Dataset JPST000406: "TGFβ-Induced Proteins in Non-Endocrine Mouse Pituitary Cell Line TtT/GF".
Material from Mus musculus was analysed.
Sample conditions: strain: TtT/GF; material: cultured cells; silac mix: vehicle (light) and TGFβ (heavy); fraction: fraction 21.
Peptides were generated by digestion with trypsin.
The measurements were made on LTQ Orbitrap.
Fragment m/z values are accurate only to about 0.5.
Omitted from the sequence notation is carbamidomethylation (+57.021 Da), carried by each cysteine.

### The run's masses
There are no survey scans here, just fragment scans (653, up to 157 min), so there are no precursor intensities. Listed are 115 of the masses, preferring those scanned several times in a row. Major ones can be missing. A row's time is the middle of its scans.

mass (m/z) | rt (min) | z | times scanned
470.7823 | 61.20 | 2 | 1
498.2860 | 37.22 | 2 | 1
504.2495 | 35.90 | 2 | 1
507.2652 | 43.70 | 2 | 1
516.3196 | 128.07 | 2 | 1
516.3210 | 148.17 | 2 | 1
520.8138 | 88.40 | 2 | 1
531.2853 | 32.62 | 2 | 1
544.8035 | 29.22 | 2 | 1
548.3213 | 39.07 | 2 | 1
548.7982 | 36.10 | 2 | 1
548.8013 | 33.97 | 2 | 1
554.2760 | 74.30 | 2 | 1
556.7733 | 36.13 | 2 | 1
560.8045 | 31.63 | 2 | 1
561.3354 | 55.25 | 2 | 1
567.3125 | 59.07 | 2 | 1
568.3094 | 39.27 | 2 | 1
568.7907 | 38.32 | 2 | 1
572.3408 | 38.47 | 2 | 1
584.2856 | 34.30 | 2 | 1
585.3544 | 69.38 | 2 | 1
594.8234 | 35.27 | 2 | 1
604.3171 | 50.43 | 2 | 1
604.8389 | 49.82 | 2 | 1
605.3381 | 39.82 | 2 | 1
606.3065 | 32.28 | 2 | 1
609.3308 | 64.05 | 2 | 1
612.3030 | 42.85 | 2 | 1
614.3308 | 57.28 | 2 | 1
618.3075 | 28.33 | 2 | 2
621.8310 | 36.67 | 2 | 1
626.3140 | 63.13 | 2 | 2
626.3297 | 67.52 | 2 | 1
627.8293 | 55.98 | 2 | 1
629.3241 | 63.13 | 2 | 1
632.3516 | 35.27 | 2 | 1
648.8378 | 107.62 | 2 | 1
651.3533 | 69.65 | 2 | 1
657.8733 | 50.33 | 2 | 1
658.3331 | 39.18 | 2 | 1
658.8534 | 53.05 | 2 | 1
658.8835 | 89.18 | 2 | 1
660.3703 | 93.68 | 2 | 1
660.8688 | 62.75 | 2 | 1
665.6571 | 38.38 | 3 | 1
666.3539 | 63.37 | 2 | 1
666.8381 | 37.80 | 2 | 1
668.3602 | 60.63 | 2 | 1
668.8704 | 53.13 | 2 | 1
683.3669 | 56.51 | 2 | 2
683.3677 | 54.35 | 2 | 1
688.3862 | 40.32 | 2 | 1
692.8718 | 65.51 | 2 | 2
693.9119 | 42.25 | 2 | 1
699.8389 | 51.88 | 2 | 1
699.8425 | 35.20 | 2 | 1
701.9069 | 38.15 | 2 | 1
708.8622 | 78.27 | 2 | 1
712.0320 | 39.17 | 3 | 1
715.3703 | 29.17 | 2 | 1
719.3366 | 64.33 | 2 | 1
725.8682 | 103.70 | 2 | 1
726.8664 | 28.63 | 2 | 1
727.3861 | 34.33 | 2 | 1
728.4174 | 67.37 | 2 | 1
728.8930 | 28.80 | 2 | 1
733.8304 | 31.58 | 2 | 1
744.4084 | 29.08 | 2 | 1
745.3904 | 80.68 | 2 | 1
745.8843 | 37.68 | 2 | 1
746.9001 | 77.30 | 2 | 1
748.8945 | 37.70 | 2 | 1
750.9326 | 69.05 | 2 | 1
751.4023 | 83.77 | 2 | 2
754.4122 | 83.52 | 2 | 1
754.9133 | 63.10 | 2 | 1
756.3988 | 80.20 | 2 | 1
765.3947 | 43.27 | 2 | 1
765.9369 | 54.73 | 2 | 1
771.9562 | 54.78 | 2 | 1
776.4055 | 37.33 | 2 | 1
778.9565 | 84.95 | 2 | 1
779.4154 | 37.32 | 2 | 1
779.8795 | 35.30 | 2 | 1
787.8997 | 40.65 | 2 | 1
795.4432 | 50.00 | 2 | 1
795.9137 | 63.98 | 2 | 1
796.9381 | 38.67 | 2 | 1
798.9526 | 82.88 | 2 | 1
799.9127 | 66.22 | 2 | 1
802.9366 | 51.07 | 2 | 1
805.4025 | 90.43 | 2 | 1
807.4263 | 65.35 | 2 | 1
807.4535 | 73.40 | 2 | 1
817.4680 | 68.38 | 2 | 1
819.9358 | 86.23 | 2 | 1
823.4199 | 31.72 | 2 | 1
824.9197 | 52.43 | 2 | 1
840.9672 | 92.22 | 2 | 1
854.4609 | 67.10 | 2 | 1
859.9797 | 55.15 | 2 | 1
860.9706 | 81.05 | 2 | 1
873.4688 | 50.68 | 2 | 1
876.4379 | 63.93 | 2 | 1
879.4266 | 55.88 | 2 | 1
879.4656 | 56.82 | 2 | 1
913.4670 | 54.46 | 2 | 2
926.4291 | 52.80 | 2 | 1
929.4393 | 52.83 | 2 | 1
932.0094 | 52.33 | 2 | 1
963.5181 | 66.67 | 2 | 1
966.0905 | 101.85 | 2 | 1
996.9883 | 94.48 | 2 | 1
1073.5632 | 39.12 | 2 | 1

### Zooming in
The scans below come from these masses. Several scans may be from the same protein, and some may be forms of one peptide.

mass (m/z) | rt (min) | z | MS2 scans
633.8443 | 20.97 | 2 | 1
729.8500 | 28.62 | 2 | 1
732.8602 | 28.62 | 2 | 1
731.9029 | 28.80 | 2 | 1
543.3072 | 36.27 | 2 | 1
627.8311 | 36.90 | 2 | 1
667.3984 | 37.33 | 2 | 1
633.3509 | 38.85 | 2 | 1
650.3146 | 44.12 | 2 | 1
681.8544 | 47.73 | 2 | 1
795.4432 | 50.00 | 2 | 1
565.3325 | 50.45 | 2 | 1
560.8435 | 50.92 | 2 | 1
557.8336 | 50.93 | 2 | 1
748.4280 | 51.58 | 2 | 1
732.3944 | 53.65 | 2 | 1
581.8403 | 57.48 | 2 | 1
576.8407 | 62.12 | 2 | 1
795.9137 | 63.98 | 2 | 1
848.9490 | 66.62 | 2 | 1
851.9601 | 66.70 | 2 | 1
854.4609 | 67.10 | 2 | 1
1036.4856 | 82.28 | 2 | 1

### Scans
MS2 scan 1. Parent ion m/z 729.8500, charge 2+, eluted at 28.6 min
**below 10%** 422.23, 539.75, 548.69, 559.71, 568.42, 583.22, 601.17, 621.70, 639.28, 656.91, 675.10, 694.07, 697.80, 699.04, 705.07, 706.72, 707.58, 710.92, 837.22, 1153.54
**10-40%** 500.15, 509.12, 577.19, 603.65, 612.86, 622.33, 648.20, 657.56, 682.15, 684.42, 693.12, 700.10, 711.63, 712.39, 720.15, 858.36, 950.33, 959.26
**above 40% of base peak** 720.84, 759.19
Explained peaks: [(422.23, "y3"), (509.12, "y4"), (622.33, "y5"), (759.19, "y6"), (858.36, "y7"), (959.26, "y8"), (548.69, "y9²⁺"), (1153.54, "y10"), (577.19, "y10²⁺"), (612.86, "y11²⁺"), (648.20, "y12²⁺"), (500.15, "b5"), (601.17, "b6"), (700.10, "b7"), (837.22, "b8"), (950.33, "b9"), (539.75, "y9-H2O²⁺"), (639.28, "y12-H2O²⁺"), (583.22, "b6-H2O"), (682.15, "b7-H2O"), (720.84, "parent-H2O²⁺")]
Candidate sequences: {"YAAGHTVHLSSCR": "firm, 99%"}
Source protein: Fibulin-2 (Fbln2, P37889)

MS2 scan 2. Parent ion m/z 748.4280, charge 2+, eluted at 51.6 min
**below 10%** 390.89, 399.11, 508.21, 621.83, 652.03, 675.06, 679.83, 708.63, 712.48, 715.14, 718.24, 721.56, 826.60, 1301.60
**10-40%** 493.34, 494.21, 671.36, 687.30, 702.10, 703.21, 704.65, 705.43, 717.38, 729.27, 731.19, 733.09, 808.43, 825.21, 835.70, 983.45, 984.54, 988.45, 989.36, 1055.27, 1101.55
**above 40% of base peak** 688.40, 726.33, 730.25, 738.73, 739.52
Explained peaks: [(688.40, "y6"), (825.21, "y7"), (988.45, "y8"), (1101.55, "y9"), (1301.60, "y11"), (679.83, "y12²⁺"), (508.21, "b5"), (808.43, "b7"), (671.36, "b6 or y6-NH3"), (739.52, "parent-H2O²⁺"), (989.36, "y8 13C")]
Candidate sequences: {"HGSIIYHPSLLPR[Label:13C(6)]": "firm, 99%"}
Source protein: Mitochondrial 10-formyltetrahydrofolate dehydrogenase (Aldh1l2, Q8K009) (or a close relative)

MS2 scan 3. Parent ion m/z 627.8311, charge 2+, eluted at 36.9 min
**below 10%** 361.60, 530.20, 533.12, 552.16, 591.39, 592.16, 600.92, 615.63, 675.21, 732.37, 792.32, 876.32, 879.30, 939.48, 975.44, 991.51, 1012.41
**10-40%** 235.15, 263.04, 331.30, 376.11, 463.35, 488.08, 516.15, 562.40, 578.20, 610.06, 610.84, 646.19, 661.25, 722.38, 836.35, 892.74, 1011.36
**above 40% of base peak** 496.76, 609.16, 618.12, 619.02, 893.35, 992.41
Explained peaks: [(552.16, "y5"), (609.16, "y6"), (722.38, "y7"), (361.60, "y7²⁺"), (836.35, "y8"), (893.35, "y9"), (992.41, "y10"), (496.76, "y10²⁺"), (578.20, "y11²⁺"), (263.04, "b2"), (533.12, "b5"), (646.19, "b6"), (592.16, "y6-NH3"), (876.32, "y9-NH3"), (975.44, "y10-NH3"), (516.15, "b5-NH3"), (235.15, "a2"), (675.21, "a7"), (610.06, "y6 13C")]
Candidate sequences: {"VYVGNLGNNGNK[Label:13C(6)]": "firm, 99%"}
Source protein: Serine/arginine-rich splicing factor 3 (Srsf3, P84104)

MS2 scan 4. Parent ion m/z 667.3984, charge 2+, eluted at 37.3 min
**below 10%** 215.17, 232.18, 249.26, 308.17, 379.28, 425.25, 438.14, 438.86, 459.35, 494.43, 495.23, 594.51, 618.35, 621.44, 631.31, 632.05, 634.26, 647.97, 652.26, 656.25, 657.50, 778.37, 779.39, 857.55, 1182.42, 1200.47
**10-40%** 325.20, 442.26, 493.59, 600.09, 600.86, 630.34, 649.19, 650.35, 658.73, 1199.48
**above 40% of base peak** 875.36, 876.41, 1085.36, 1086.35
Explained peaks: [(438.14, "y4"), (495.23, "y5"), (778.37, "y8"), (875.36, "y9"), (1085.36, "y11"), (1199.48, "y12"), (600.09, "y12²⁺"), (249.26, "b2"), (459.35, "b4"), (857.55, "y9-H2O"), (1182.42, "y12-NH3"), (232.18, "b2-NH3"), (442.26, "b4-NH3"), (876.41, "y9 13C"), (1086.35, "y11 13C"), (1200.47, "y12 13C")]
Candidate sequences: {"K[Label:13C(6)]NPLPPSVGVADK[Label:13C(6)]": "firm, 99%"}
Source protein: SERPINE1 mRNA-binding protein 1 (Serbp1, Q9CY58)

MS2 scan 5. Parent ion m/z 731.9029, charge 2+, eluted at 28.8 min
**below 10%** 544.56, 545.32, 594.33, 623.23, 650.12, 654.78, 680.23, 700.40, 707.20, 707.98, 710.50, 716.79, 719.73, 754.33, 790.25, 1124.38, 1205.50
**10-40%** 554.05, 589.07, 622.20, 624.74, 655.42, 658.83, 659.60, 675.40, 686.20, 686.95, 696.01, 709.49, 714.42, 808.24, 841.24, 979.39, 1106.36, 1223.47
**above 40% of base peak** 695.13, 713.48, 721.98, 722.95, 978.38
Explained peaks: [(554.05, "y6"), (754.33, "y8"), (841.24, "y9"), (978.38, "y10"), (589.07, "y12²⁺"), (624.74, "y13²⁺"), (675.40, "y14²⁺"), (622.20, "b6"), (808.24, "b8"), (1124.38, "b12"), (1223.47, "b13"), (790.25, "b8-H2O"), (1205.50, "b13-H2O"), (594.33, "a6"), (1106.36, "y11 or b12-H2O"), (722.95, "parent-H2O²⁺"), (623.23, "b6 13C"), (979.39, "y10 13C")]
Candidate sequences: {"ITAAQHSVTGSAVSK[Label:13C(6)]": "firm, 99%"}
Source protein: Phosphatidylinositol-binding clathrin assembly protein (Picalm, Q7M6Y3)

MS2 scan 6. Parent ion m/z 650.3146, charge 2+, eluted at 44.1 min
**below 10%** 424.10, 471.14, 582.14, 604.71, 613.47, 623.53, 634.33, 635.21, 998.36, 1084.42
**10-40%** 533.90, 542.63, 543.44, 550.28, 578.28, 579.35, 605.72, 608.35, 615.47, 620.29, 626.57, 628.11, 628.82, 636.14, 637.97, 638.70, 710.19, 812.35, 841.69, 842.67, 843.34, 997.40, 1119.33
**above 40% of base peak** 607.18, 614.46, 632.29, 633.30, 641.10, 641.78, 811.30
Explained peaks: [(550.28, "y4"), (710.19, "y5"), (811.30, "y6"), (997.40, "y7"), (1084.42, "y8"), (542.63, "y8²⁺"), (578.28, "y9²⁺"), (607.18, "y10²⁺"), (1119.33, "b10"), (471.14, "b5-H2O"), (641.10, "parent-H2O²⁺"), (812.35, "y6 13C"), (998.36, "y7 13C")]
Candidate sequences: {"SGASWTCQQLR[Label:13C(6)]": "firm, 99%"}
Source protein: Large ribosomal subunit protein uL29m (Mrpl47, Q8K2Y7)

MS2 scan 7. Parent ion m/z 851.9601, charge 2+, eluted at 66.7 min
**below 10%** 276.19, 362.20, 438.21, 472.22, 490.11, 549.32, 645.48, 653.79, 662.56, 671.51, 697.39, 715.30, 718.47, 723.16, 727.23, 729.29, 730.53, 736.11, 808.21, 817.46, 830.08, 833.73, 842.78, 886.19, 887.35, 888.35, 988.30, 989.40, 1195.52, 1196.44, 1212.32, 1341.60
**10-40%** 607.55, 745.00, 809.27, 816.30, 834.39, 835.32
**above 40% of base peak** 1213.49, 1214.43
Explained peaks: [(438.21, "y4"), (729.29, "y6"), (887.35, "y8"), (988.30, "y9"), (1213.49, "y11"), (607.55, "y11²⁺"), (1341.60, "y12"), (671.51, "y12²⁺"), (745.00, "y13²⁺"), (362.20, "b3"), (490.11, "b4"), (715.30, "b6"), (816.30, "b7"), (549.32, "y5-NH3"), (1195.52, "y11-H2O"), (1196.44, "y11-NH3"), (662.56, "y12-H2O²⁺"), (472.22, "b4-H2O"), (842.78, "parent-H2O²⁺"), (817.46, "b7 13C"), (888.35, "y8 13C"), (989.40, "y9 13C"), (1214.43, "y11 13C")]
Candidate sequences: {"TLFQPQTGTYQTLAK[Label:13C(6)]": "firm, 99%"}
Source protein: SEC24 homolog C, COPII coat complex component (Sec24c, G3X972)

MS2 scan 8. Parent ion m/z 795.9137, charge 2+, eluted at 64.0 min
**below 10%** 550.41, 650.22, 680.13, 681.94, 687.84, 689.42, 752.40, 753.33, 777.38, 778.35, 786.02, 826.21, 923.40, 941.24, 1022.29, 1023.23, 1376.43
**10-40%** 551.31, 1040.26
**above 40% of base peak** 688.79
Explained peaks: [(551.31, "y4"), (688.79, "y12²⁺"), (941.24, "b9"), (1040.26, "b10"), (1022.29, "b10-H2O")]
Candidate sequences: {"TLPGGNQCIVPICR[Label:13C(6)]": "good, 90%"}
Source protein: Fibrillin-1 (Fbn1, Q61554) (or a close relative)

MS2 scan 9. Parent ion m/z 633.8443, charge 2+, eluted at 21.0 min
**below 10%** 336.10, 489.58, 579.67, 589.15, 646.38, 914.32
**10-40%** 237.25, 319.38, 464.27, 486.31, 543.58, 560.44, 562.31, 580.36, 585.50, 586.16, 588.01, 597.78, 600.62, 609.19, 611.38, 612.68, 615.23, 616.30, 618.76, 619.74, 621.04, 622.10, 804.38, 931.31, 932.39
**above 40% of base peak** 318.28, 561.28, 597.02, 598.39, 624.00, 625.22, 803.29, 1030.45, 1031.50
Explained peaks: [(318.28, "y2"), (486.31, "y4"), (803.29, "y7"), (931.31, "y8"), (1030.45, "y9"), (237.25, "b2"), (336.10, "b3"), (464.27, "b4"), (561.28, "b5"), (562.31, "b5 13C"), (804.38, "y7 13C"), (1031.50, "y9 13C")]
Candidate sequences: {"HVVQPGYPAHR[Label:13C(6)]": "firm, 99%"}
Source protein: Dephospho-CoA kinase domain-containing protein (Dcakd, Q8BHC4)

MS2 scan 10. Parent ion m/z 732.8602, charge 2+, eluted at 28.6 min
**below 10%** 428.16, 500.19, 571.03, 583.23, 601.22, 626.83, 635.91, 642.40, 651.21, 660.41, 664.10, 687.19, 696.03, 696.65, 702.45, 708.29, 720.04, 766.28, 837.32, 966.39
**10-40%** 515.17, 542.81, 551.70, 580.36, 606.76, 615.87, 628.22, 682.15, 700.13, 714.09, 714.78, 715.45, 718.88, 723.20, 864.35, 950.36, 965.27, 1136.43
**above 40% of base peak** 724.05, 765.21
Against scan 1, this peptide measures about 6.02 Da heavier. The peaks in common include that scan's b5, b6, b7, b8 and b9. Shifted by that mass: that scan's y3 to 428.16, y4 to 515.17, y5 to 628.22, y6 to 765.21, y7 to 864.35.
Explained peaks: [(428.16, "y3"), (515.17, "y4"), (628.22, "y5"), (765.21, "y6"), (864.35, "y7"), (965.27, "y8"), (551.70, "y9²⁺"), (580.36, "y10²⁺"), (615.87, "y11²⁺"), (651.21, "y12²⁺"), (500.19, "b5"), (601.22, "b6"), (700.13, "b7"), (837.32, "b8"), (950.36, "b9"), (542.81, "y9-H2O²⁺"), (606.76, "y11-H2O²⁺"), (642.40, "y12-H2O²⁺"), (583.23, "b6-H2O"), (682.15, "b7-H2O"), (724.05, "parent-H2O²⁺"), (766.28, "y6 13C"), (966.39, "y8 13C")]
Candidate sequences: {"YAAGHTVHLSSCR[Label:13C(6)]": "firm, 99%"}
Source protein: Fibulin-2 (Fbln2, P37889)

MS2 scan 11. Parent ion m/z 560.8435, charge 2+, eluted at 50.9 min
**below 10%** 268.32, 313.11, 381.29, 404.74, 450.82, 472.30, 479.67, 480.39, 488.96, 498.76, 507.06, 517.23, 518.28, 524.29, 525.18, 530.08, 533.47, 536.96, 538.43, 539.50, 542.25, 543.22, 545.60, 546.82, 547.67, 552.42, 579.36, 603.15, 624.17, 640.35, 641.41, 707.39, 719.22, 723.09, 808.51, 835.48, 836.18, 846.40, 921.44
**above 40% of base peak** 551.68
Explained peaks: [(268.32, "y2"), (381.29, "y3"), (480.39, "y4"), (579.36, "y5"), (707.39, "y6"), (808.51, "y7"), (542.25, "b5"), (641.41, "b6"), (551.68, "parent-H2O²⁺")]
Candidate sequences: {"QAITQVVISR[Label:13C(6)]": "firm, 99%"}
Source protein: Sideroflexin-1 (Sfxn1, Q99JR1)

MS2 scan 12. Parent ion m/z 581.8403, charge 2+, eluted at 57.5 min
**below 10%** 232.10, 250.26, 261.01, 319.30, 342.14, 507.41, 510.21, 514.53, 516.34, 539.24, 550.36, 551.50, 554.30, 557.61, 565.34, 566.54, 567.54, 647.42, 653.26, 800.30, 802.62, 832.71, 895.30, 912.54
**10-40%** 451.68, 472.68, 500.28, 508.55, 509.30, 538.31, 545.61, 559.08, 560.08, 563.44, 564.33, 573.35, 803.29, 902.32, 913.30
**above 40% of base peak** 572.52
Explained peaks: [(250.26, "y2"), (647.42, "y5"), (803.29, "y7"), (902.32, "y8"), (451.68, "y8²⁺"), (500.28, "y9²⁺"), (261.01, "b2"), (516.34, "b5"), (653.26, "b6"), (800.30, "b7"), (913.30, "b8"), (232.10, "y2-H2O"), (342.14, "b3-H2O"), (895.30, "b8-H2O"), (572.52, "parent-H2O²⁺")]
Candidate sequences: {"YPVGVHFLPK[Label:13C(6)]": "firm, 99%"}
Source protein: Adenosylhomocysteinase (Ahcy, P50247)

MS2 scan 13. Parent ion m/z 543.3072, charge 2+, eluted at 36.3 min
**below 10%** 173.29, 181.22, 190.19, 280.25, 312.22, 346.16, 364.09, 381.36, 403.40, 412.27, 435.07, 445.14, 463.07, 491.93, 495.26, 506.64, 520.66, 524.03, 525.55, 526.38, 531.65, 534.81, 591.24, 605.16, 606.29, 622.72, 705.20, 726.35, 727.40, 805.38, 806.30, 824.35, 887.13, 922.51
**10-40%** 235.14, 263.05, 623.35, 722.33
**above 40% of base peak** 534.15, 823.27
Explained peaks: [(280.25, "y2"), (495.26, "y4"), (623.35, "y5"), (722.33, "y6"), (823.27, "y7"), (412.27, "y7²⁺"), (263.05, "b2"), (364.09, "b3"), (463.07, "b4"), (591.24, "b5"), (806.30, "b7"), (606.29, "y5-NH3"), (445.14, "b4-H2O"), (235.14, "a2"), (534.15, "parent-H2O²⁺"), (824.35, "y7 13C")]
Candidate sequences: {"YVTVQNTVR[Label:13C(6)]": "firm, 99%"}
Source protein: Acyl-coenzyme A thioesterase 9, mitochondrial (Acot9, Q9R0X4) (or a close relative)

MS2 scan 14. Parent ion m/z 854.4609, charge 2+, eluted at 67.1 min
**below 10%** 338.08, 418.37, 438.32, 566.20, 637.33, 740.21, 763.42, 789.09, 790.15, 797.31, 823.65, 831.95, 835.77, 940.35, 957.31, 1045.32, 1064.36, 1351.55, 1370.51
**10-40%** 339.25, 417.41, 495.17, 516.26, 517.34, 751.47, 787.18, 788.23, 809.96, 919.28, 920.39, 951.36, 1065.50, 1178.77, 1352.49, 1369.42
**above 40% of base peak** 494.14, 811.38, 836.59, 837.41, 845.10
Explained peaks: [(339.25, "y3"), (438.32, "y4"), (637.33, "y6"), (751.47, "y7"), (951.36, "y9"), (1065.50, "y10"), (1178.77, "y11"), (957.31, "b8"), (1369.42, "b12"), (740.21, "b6-NH3"), (940.35, "b8-NH3"), (1351.55, "b12-H2O"), (1352.49, "b12-NH3"), (845.10, "parent-H2O²⁺"), (1370.51, "b12 13C")]
Candidate sequences: {"WTNQLNSLNQAVVSK[Label:13C(6)]": "firm, 99%"}
Source protein: COP9 signalosome complex subunit 2 (Cops2, P61202)

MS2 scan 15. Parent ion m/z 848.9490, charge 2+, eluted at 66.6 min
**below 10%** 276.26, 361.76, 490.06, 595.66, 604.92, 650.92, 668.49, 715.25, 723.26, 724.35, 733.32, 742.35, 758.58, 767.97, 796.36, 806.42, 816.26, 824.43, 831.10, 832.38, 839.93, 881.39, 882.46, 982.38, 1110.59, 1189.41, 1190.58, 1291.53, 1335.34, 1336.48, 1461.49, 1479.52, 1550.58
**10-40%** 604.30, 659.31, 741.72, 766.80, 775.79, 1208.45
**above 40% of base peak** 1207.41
Compared with scan 7, the neutral mass is about 6.02 Da lighter. Recurring here: that scan's b4, b6 and b7. Shifted by that mass, divided by the ion's charge: scan 7's y6 to 723.26, y8 to 881.39, y9 to 982.38, y11 to 1207.41, y11²⁺ to 604.30.
Explained peaks: [(723.26, "y6"), (881.39, "y8"), (982.38, "y9"), (1110.59, "y10"), (1207.41, "y11"), (604.30, "y11²⁺"), (1335.34, "y12"), (668.49, "y12²⁺"), (741.72, "y13²⁺"), (490.06, "b4"), (715.25, "b6"), (816.26, "b7"), (1479.52, "b13"), (1550.58, "b14"), (806.42, "y7-H2O"), (1189.41, "y11-H2O"), (659.31, "y12-H2O²⁺"), (1461.49, "b13-H2O"), (839.93, "parent-H2O²⁺"), (882.46, "y8 13C"), (1208.45, "y11 13C"), (1336.48, "y12 13C")]
Candidate sequences: {"TLFQPQTGTYQTLAK": "firm, 99%"}
Source protein: SEC24 homolog C, COPII coat complex component (Sec24c, G3X972)

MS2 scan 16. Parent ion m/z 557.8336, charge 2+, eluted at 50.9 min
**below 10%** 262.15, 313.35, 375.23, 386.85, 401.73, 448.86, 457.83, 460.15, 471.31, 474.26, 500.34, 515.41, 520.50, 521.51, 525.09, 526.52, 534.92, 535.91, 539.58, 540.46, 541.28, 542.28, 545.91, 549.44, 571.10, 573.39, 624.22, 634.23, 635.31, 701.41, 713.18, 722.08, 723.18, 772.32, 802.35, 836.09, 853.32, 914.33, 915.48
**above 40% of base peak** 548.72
Against scan 11, the neutral mass is about 6.02 Da lighter. Shared peaks include that scan's b5. Moved by the same mass: that scan's y2 to 262.15, y3 to 375.23, y4 to 474.26, y5 to 573.39, y6 to 701.41.
Explained peaks: [(262.15, "y2"), (375.23, "y3"), (474.26, "y4"), (573.39, "y5"), (701.41, "y6"), (915.48, "y8"), (542.28, "b5"), (624.22, "b6-NH3"), (548.72, "parent-H2O²⁺")]
Candidate sequences: {"QAITQVVISR": "firm, 99%"}
Source protein: Sideroflexin-1 (Sfxn1, Q99JR1)

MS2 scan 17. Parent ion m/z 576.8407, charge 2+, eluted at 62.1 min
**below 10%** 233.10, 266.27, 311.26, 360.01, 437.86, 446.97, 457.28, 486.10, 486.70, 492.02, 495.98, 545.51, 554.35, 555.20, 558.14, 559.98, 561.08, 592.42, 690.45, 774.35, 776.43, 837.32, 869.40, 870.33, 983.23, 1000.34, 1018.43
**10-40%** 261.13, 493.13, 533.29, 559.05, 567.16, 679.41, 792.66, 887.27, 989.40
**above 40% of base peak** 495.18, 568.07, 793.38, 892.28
Explained peaks: [(266.27, "y2"), (493.13, "y4"), (592.42, "y5"), (679.41, "y6"), (793.38, "y7"), (892.28, "y8"), (989.40, "y9"), (495.18, "y9²⁺"), (261.13, "b2"), (360.01, "b3"), (774.35, "b7"), (887.27, "b8"), (1000.34, "b9"), (776.43, "y7-NH3"), (869.40, "b8-H2O"), (870.33, "b8-NH3"), (983.23, "b9-NH3"), (233.10, "a2"), (568.07, "parent-H2O²⁺")]
Candidate sequences: {"YPVNSVNILK[Label:13C(6)]": "firm, 99%"}
Source protein: T-complex protein 1 subunit alpha (Tcp1, P11983)

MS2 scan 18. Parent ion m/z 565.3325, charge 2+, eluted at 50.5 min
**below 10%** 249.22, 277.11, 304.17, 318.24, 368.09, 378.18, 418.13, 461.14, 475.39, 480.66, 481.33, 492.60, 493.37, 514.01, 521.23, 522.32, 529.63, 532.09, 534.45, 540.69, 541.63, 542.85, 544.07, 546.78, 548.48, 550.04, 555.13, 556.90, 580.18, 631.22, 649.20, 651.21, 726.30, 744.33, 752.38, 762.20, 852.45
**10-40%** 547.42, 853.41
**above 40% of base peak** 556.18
Explained peaks: [(368.09, "y3"), (481.33, "y4"), (580.18, "y5"), (651.21, "y6"), (752.38, "y7"), (853.41, "y8"), (277.11, "b2"), (378.18, "b3"), (550.04, "b5"), (649.20, "b6"), (762.20, "b7"), (461.14, "b4-H2O"), (532.09, "b5-H2O"), (631.22, "b6-H2O"), (744.33, "b7-H2O"), (249.22, "a2 or y2-H2O"), (556.18, "parent-H2O²⁺")]
Candidate sequences: {"YLTTAVITNK[Label:13C(6)]": "firm, 99%"}
Source protein: Eukaryotic translation initiation factor 3 subunit E (Eif3e, P60229)

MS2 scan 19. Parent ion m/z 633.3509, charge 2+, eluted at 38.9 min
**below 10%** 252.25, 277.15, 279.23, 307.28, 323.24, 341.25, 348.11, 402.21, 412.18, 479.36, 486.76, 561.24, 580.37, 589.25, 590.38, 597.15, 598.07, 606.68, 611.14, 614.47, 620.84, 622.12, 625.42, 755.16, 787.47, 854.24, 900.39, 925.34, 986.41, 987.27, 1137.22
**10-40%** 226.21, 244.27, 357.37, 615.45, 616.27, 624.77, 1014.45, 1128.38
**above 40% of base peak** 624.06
Explained peaks: [(341.25, "y3"), (412.18, "y4"), (787.47, "y7"), (900.39, "y8"), (1014.45, "y9"), (1128.38, "y10"), (755.16, "b6"), (854.24, "b7"), (925.34, "b8"), (348.11, "b3-H2O")]
Candidate sequences: {"HNNLYLVATSK[Label:13C(6)]": "firm, 99%"}
Source protein: AP-1 complex subunit mu-1 (Ap1m1, P35585)

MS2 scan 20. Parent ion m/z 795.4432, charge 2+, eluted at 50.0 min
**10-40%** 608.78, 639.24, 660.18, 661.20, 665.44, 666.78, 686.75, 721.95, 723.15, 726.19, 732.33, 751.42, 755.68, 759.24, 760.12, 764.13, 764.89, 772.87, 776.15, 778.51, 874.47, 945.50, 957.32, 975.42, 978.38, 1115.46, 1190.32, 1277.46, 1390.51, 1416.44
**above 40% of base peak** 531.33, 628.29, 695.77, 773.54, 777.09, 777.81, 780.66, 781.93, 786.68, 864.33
Explained peaks: [(864.33, "y8"), (978.38, "y9"), (1115.46, "y10"), (608.78, "y11²⁺"), (665.44, "y12²⁺"), (721.95, "y13²⁺"), (726.19, "b6"), (786.68, "parent-H2O²⁺")]
Candidate sequences: {"FLITHNPTNATLNK[Label:13C(6)]": "firm, 99%"}
Source protein: Protein tyrosine phosphatase type IVA 1 (Ptp4a1, Q63739) (or a close relative)

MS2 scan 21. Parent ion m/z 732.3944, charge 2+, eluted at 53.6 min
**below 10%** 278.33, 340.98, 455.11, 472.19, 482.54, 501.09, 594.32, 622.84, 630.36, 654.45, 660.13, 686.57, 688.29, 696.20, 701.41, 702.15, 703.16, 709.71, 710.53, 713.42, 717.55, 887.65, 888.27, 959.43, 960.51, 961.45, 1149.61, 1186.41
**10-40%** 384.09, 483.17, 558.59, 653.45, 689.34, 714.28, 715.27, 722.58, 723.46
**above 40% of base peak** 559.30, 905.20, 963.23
Explained peaks: [(278.33, "y2"), (559.30, "y5"), (630.36, "y6"), (594.32, "y11²⁺"), (905.20, "b8"), (1186.41, "b11"), (888.27, "b8-NH3"), (723.46, "parent-H2O²⁺")]
Candidate sequences: {"LYVAQQMAPPSPR[Label:13C(6)]": "tentative, 45%"}
Source protein: RNA-binding motif, single-stranded-interacting protein 2 (Rbms2, Q8VC70), if the peptide is right

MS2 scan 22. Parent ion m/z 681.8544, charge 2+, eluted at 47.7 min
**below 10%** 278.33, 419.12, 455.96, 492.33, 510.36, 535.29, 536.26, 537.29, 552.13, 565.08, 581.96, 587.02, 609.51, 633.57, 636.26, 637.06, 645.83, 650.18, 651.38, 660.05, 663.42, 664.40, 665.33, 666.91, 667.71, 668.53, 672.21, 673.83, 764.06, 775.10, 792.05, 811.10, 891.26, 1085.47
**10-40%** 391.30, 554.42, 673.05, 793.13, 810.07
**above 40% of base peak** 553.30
Explained peaks: [(278.33, "y2"), (553.30, "y4"), (668.53, "y5"), (391.30, "y6²⁺"), (419.12, "b4"), (581.96, "b5"), (810.07, "b7"), (1085.47, "b9"), (535.29, "y4-H2O"), (651.38, "y5-NH3"), (565.08, "b5-NH3"), (793.13, "b7-NH3"), (673.05, "parent-H2O²⁺"), (554.42, "y4 13C"), (811.10, "b7 13C")]
Candidate sequences: {"SGNCYLDIR[Label:13C(6)]PR[Label:13C(6)]": "firm, 99%"}
Source protein: Fibrillin-1 (Fbn1, Q61554)

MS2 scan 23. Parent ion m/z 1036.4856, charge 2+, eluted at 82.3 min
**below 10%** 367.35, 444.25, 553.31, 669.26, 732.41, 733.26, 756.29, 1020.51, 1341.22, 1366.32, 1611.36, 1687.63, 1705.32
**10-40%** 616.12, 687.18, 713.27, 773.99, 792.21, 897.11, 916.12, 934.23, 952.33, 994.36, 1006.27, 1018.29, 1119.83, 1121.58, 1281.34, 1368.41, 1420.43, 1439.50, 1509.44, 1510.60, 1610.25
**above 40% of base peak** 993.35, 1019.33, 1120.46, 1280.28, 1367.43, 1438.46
Explained peaks: [(367.35, "y3"), (553.31, "y5"), (713.27, "y6"), (1120.46, "y9"), (1280.28, "y10"), (1367.43, "y11"), (1438.46, "y12"), (1509.44, "y13"), (792.21, "b8"), (952.33, "b9"), (1705.32, "b15"), (1006.27, "y8-NH3"), (1420.43, "y12-H2O"), (444.25, "b4-H2O"), (616.12, "b6-H2O"), (687.18, "b7-H2O"), (773.99, "b8-H2O"), (934.23, "b9-H2O"), (1341.22, "b12-H2O"), (1687.63, "b15-H2O"), (1121.58, "y9 13C"), (1281.34, "y10 13C"), (1368.41, "y11 13C"), (1439.50, "y12 13C"), (1510.60, "y13 13C")]
Candidate sequences: {"TCSLTAASCPYFCSVLTK[Label:13C(6)]": "good, 90%"}
Source protein: Ribonuclease inhibitor (Rnh1, Q91VI7)

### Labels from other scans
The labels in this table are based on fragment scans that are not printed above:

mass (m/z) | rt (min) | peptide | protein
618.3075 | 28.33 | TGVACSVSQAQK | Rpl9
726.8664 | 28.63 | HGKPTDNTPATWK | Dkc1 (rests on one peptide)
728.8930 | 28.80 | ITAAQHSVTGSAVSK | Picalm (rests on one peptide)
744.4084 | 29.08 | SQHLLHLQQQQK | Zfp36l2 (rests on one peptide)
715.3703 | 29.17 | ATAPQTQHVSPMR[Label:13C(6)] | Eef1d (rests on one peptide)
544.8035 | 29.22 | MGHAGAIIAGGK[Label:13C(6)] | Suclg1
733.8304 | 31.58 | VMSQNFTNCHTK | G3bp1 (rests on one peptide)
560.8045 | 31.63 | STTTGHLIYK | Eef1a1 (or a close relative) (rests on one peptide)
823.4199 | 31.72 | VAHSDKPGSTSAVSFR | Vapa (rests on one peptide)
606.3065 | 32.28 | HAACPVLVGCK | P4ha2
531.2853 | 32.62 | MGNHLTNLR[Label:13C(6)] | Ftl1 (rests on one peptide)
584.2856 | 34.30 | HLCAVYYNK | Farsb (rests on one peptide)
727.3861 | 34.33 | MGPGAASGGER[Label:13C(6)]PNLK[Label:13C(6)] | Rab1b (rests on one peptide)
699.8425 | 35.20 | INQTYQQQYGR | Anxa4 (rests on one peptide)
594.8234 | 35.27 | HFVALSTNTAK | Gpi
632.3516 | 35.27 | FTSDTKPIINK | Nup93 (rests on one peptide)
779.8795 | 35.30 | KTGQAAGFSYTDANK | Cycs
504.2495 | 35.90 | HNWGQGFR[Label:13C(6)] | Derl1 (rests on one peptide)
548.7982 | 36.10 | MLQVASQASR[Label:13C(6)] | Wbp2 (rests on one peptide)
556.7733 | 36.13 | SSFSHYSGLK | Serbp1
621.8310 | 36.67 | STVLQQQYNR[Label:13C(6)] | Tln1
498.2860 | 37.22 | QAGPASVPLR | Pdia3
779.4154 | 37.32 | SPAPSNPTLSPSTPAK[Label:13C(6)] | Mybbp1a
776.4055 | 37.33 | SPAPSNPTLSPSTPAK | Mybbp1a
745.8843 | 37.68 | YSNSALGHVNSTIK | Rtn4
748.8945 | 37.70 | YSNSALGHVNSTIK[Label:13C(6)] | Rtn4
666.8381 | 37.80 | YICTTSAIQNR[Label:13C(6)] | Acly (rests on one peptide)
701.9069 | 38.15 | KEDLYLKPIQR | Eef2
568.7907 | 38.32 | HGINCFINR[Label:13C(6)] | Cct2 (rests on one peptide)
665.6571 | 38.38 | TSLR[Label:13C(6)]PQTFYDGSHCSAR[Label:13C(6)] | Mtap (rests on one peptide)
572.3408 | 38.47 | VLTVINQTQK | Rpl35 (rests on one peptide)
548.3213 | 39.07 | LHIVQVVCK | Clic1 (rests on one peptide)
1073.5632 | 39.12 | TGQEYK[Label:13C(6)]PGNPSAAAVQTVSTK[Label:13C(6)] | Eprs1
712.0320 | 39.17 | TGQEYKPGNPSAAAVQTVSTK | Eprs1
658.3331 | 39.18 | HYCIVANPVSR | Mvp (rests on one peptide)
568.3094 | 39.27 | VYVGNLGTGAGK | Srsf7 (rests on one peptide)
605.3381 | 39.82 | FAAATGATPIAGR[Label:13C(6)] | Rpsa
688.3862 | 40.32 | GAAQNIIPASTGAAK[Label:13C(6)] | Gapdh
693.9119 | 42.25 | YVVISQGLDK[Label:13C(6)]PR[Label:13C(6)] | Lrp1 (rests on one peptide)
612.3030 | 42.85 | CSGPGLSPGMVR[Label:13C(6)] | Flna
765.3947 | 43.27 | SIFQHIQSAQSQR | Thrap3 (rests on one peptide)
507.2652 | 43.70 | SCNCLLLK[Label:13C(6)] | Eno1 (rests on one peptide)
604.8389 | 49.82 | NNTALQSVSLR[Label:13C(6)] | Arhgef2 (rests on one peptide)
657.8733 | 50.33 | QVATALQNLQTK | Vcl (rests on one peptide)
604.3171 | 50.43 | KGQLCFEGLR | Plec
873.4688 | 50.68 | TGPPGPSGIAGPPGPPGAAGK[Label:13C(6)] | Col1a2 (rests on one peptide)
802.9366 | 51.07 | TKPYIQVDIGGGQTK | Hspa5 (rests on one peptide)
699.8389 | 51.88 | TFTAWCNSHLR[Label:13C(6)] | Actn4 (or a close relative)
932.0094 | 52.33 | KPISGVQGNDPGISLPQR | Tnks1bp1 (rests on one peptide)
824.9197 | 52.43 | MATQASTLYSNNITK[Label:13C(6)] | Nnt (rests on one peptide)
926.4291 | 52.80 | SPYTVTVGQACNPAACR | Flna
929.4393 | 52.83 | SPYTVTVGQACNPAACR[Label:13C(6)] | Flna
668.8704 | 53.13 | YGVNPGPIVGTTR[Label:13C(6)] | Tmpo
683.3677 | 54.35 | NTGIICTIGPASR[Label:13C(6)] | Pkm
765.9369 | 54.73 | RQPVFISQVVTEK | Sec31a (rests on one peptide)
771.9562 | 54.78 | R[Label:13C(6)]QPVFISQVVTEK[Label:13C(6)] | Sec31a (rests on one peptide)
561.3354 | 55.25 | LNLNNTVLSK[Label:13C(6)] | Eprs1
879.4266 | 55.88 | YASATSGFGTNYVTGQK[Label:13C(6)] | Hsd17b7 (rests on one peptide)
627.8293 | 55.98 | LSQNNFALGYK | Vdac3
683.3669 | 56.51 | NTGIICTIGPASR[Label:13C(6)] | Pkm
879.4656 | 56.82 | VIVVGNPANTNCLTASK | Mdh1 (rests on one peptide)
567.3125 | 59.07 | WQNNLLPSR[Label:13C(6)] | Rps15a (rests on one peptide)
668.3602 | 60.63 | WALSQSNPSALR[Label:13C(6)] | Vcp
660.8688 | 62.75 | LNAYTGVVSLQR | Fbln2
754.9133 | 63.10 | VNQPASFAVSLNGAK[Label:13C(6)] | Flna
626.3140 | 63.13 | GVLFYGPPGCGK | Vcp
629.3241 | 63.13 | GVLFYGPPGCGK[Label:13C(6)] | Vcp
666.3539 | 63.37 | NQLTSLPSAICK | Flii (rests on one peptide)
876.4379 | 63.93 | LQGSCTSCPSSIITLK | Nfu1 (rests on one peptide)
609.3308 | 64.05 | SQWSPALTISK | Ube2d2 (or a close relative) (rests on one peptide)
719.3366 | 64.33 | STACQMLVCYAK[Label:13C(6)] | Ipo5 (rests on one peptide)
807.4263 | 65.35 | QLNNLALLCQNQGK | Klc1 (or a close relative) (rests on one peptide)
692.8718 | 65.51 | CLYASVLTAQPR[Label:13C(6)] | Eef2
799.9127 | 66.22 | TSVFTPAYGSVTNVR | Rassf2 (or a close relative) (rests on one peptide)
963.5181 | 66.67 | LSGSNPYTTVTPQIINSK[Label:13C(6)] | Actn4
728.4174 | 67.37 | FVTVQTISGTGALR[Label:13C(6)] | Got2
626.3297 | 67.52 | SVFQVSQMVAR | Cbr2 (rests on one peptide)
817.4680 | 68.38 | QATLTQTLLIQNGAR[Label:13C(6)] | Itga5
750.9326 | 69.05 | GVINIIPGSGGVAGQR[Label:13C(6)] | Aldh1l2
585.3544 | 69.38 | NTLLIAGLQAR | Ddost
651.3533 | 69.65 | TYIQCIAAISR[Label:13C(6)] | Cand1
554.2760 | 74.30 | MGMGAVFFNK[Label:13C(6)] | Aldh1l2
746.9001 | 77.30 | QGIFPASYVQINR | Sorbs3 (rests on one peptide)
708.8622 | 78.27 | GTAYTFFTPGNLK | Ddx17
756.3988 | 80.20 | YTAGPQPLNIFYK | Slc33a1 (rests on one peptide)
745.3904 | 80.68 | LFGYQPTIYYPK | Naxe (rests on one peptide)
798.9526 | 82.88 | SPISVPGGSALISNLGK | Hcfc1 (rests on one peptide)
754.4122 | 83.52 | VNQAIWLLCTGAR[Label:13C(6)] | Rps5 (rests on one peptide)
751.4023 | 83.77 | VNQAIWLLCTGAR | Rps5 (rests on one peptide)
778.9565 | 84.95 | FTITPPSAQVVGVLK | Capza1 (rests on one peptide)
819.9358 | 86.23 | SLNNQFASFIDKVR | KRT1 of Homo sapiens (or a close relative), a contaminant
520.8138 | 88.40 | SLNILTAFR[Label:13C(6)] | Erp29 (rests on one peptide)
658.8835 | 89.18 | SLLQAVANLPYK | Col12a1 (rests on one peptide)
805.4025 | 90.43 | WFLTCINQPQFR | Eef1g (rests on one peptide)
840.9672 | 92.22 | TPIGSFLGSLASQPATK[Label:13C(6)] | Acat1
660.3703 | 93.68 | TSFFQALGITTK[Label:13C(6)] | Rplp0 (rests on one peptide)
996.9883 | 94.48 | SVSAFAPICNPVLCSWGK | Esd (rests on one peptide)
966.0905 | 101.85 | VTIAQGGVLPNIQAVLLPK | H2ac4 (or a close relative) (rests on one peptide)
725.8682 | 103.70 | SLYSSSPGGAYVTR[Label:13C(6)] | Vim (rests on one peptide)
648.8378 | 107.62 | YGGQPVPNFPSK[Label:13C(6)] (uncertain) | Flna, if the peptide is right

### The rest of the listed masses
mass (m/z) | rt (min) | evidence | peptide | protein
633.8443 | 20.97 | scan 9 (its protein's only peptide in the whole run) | HVVQPGYPAHR[Label:13C(6)] | Dcakd (rests on one peptide)
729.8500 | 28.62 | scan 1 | YAAGHTVHLSSCR | Fbln2
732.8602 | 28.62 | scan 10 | YAAGHTVHLSSCR[Label:13C(6)] | Fbln2
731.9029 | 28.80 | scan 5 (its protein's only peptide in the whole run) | ITAAQHSVTGSAVSK[Label:13C(6)] | Picalm (rests on one peptide)
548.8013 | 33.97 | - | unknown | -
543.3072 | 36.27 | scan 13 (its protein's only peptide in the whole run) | YVTVQNTVR[Label:13C(6)] | Acot9 (or a close relative) (rests on one peptide)
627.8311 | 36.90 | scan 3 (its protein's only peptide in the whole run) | VYVGNLGNNGNK[Label:13C(6)] | Srsf3 (rests on one peptide)
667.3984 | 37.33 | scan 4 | K[Label:13C(6)]NPLPPSVGVADK[Label:13C(6)] | Serbp1
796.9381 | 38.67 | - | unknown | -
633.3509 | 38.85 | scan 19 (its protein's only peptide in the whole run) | HNNLYLVATSK[Label:13C(6)] | Ap1m1 (rests on one peptide)
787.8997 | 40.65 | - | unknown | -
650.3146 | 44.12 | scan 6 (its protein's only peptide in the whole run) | SGASWTCQQLR[Label:13C(6)] | Mrpl47 (rests on one peptide)
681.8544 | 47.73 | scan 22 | SGNCYLDIR[Label:13C(6)]PR[Label:13C(6)] | Fbn1
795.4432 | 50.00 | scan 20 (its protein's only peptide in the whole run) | FLITHNPTNATLNK[Label:13C(6)] | Ptp4a1 (or a close relative) (rests on one peptide)
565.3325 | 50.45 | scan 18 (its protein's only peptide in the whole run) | YLTTAVITNK[Label:13C(6)] | Eif3e (rests on one peptide)
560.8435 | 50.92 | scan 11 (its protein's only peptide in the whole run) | QAITQVVISR[Label:13C(6)] | Sfxn1 (rests on one peptide)
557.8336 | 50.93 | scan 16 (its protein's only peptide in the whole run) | QAITQVVISR | Sfxn1 (rests on one peptide)
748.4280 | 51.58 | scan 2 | HGSIIYHPSLLPR[Label:13C(6)] | Aldh1l2 (or a close relative)
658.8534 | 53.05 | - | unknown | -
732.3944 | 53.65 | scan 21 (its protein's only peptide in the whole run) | LYVAQQMAPPSPR[Label:13C(6)] (only a guess) | Rbms2, if the peptide is right (rests on one peptide)
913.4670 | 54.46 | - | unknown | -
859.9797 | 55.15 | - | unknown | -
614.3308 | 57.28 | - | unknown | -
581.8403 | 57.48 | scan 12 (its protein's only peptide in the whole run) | YPVGVHFLPK[Label:13C(6)] | Ahcy (rests on one peptide)
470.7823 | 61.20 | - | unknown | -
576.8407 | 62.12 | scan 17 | YPVNSVNILK[Label:13C(6)] | Tcp1
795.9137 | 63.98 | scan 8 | TLPGGNQCIVPICR[Label:13C(6)] | Fbn1 (or a close relative)
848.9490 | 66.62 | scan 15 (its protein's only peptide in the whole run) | TLFQPQTGTYQTLAK | Sec24c (rests on one peptide)
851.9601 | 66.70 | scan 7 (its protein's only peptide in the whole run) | TLFQPQTGTYQTLAK[Label:13C(6)] | Sec24c (rests on one peptide)
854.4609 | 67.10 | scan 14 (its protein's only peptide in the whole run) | WTNQLNSLNQAVVSK[Label:13C(6)] | Cops2 (rests on one peptide)
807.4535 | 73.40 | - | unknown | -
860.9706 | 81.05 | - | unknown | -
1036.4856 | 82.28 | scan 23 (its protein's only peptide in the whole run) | TCSLTAASCPYFCSVLTK[Label:13C(6)] | Rnh1 (rests on one peptide)
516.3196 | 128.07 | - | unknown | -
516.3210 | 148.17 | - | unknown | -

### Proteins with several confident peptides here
- Scans 8 and 22: 2 peptides of Fibrillin-1 (Fbn1, Q61554). These scans cover residues 73-86 and 1533-1543 of its 2873 residues. 1 of the peptides could also come from a close relative.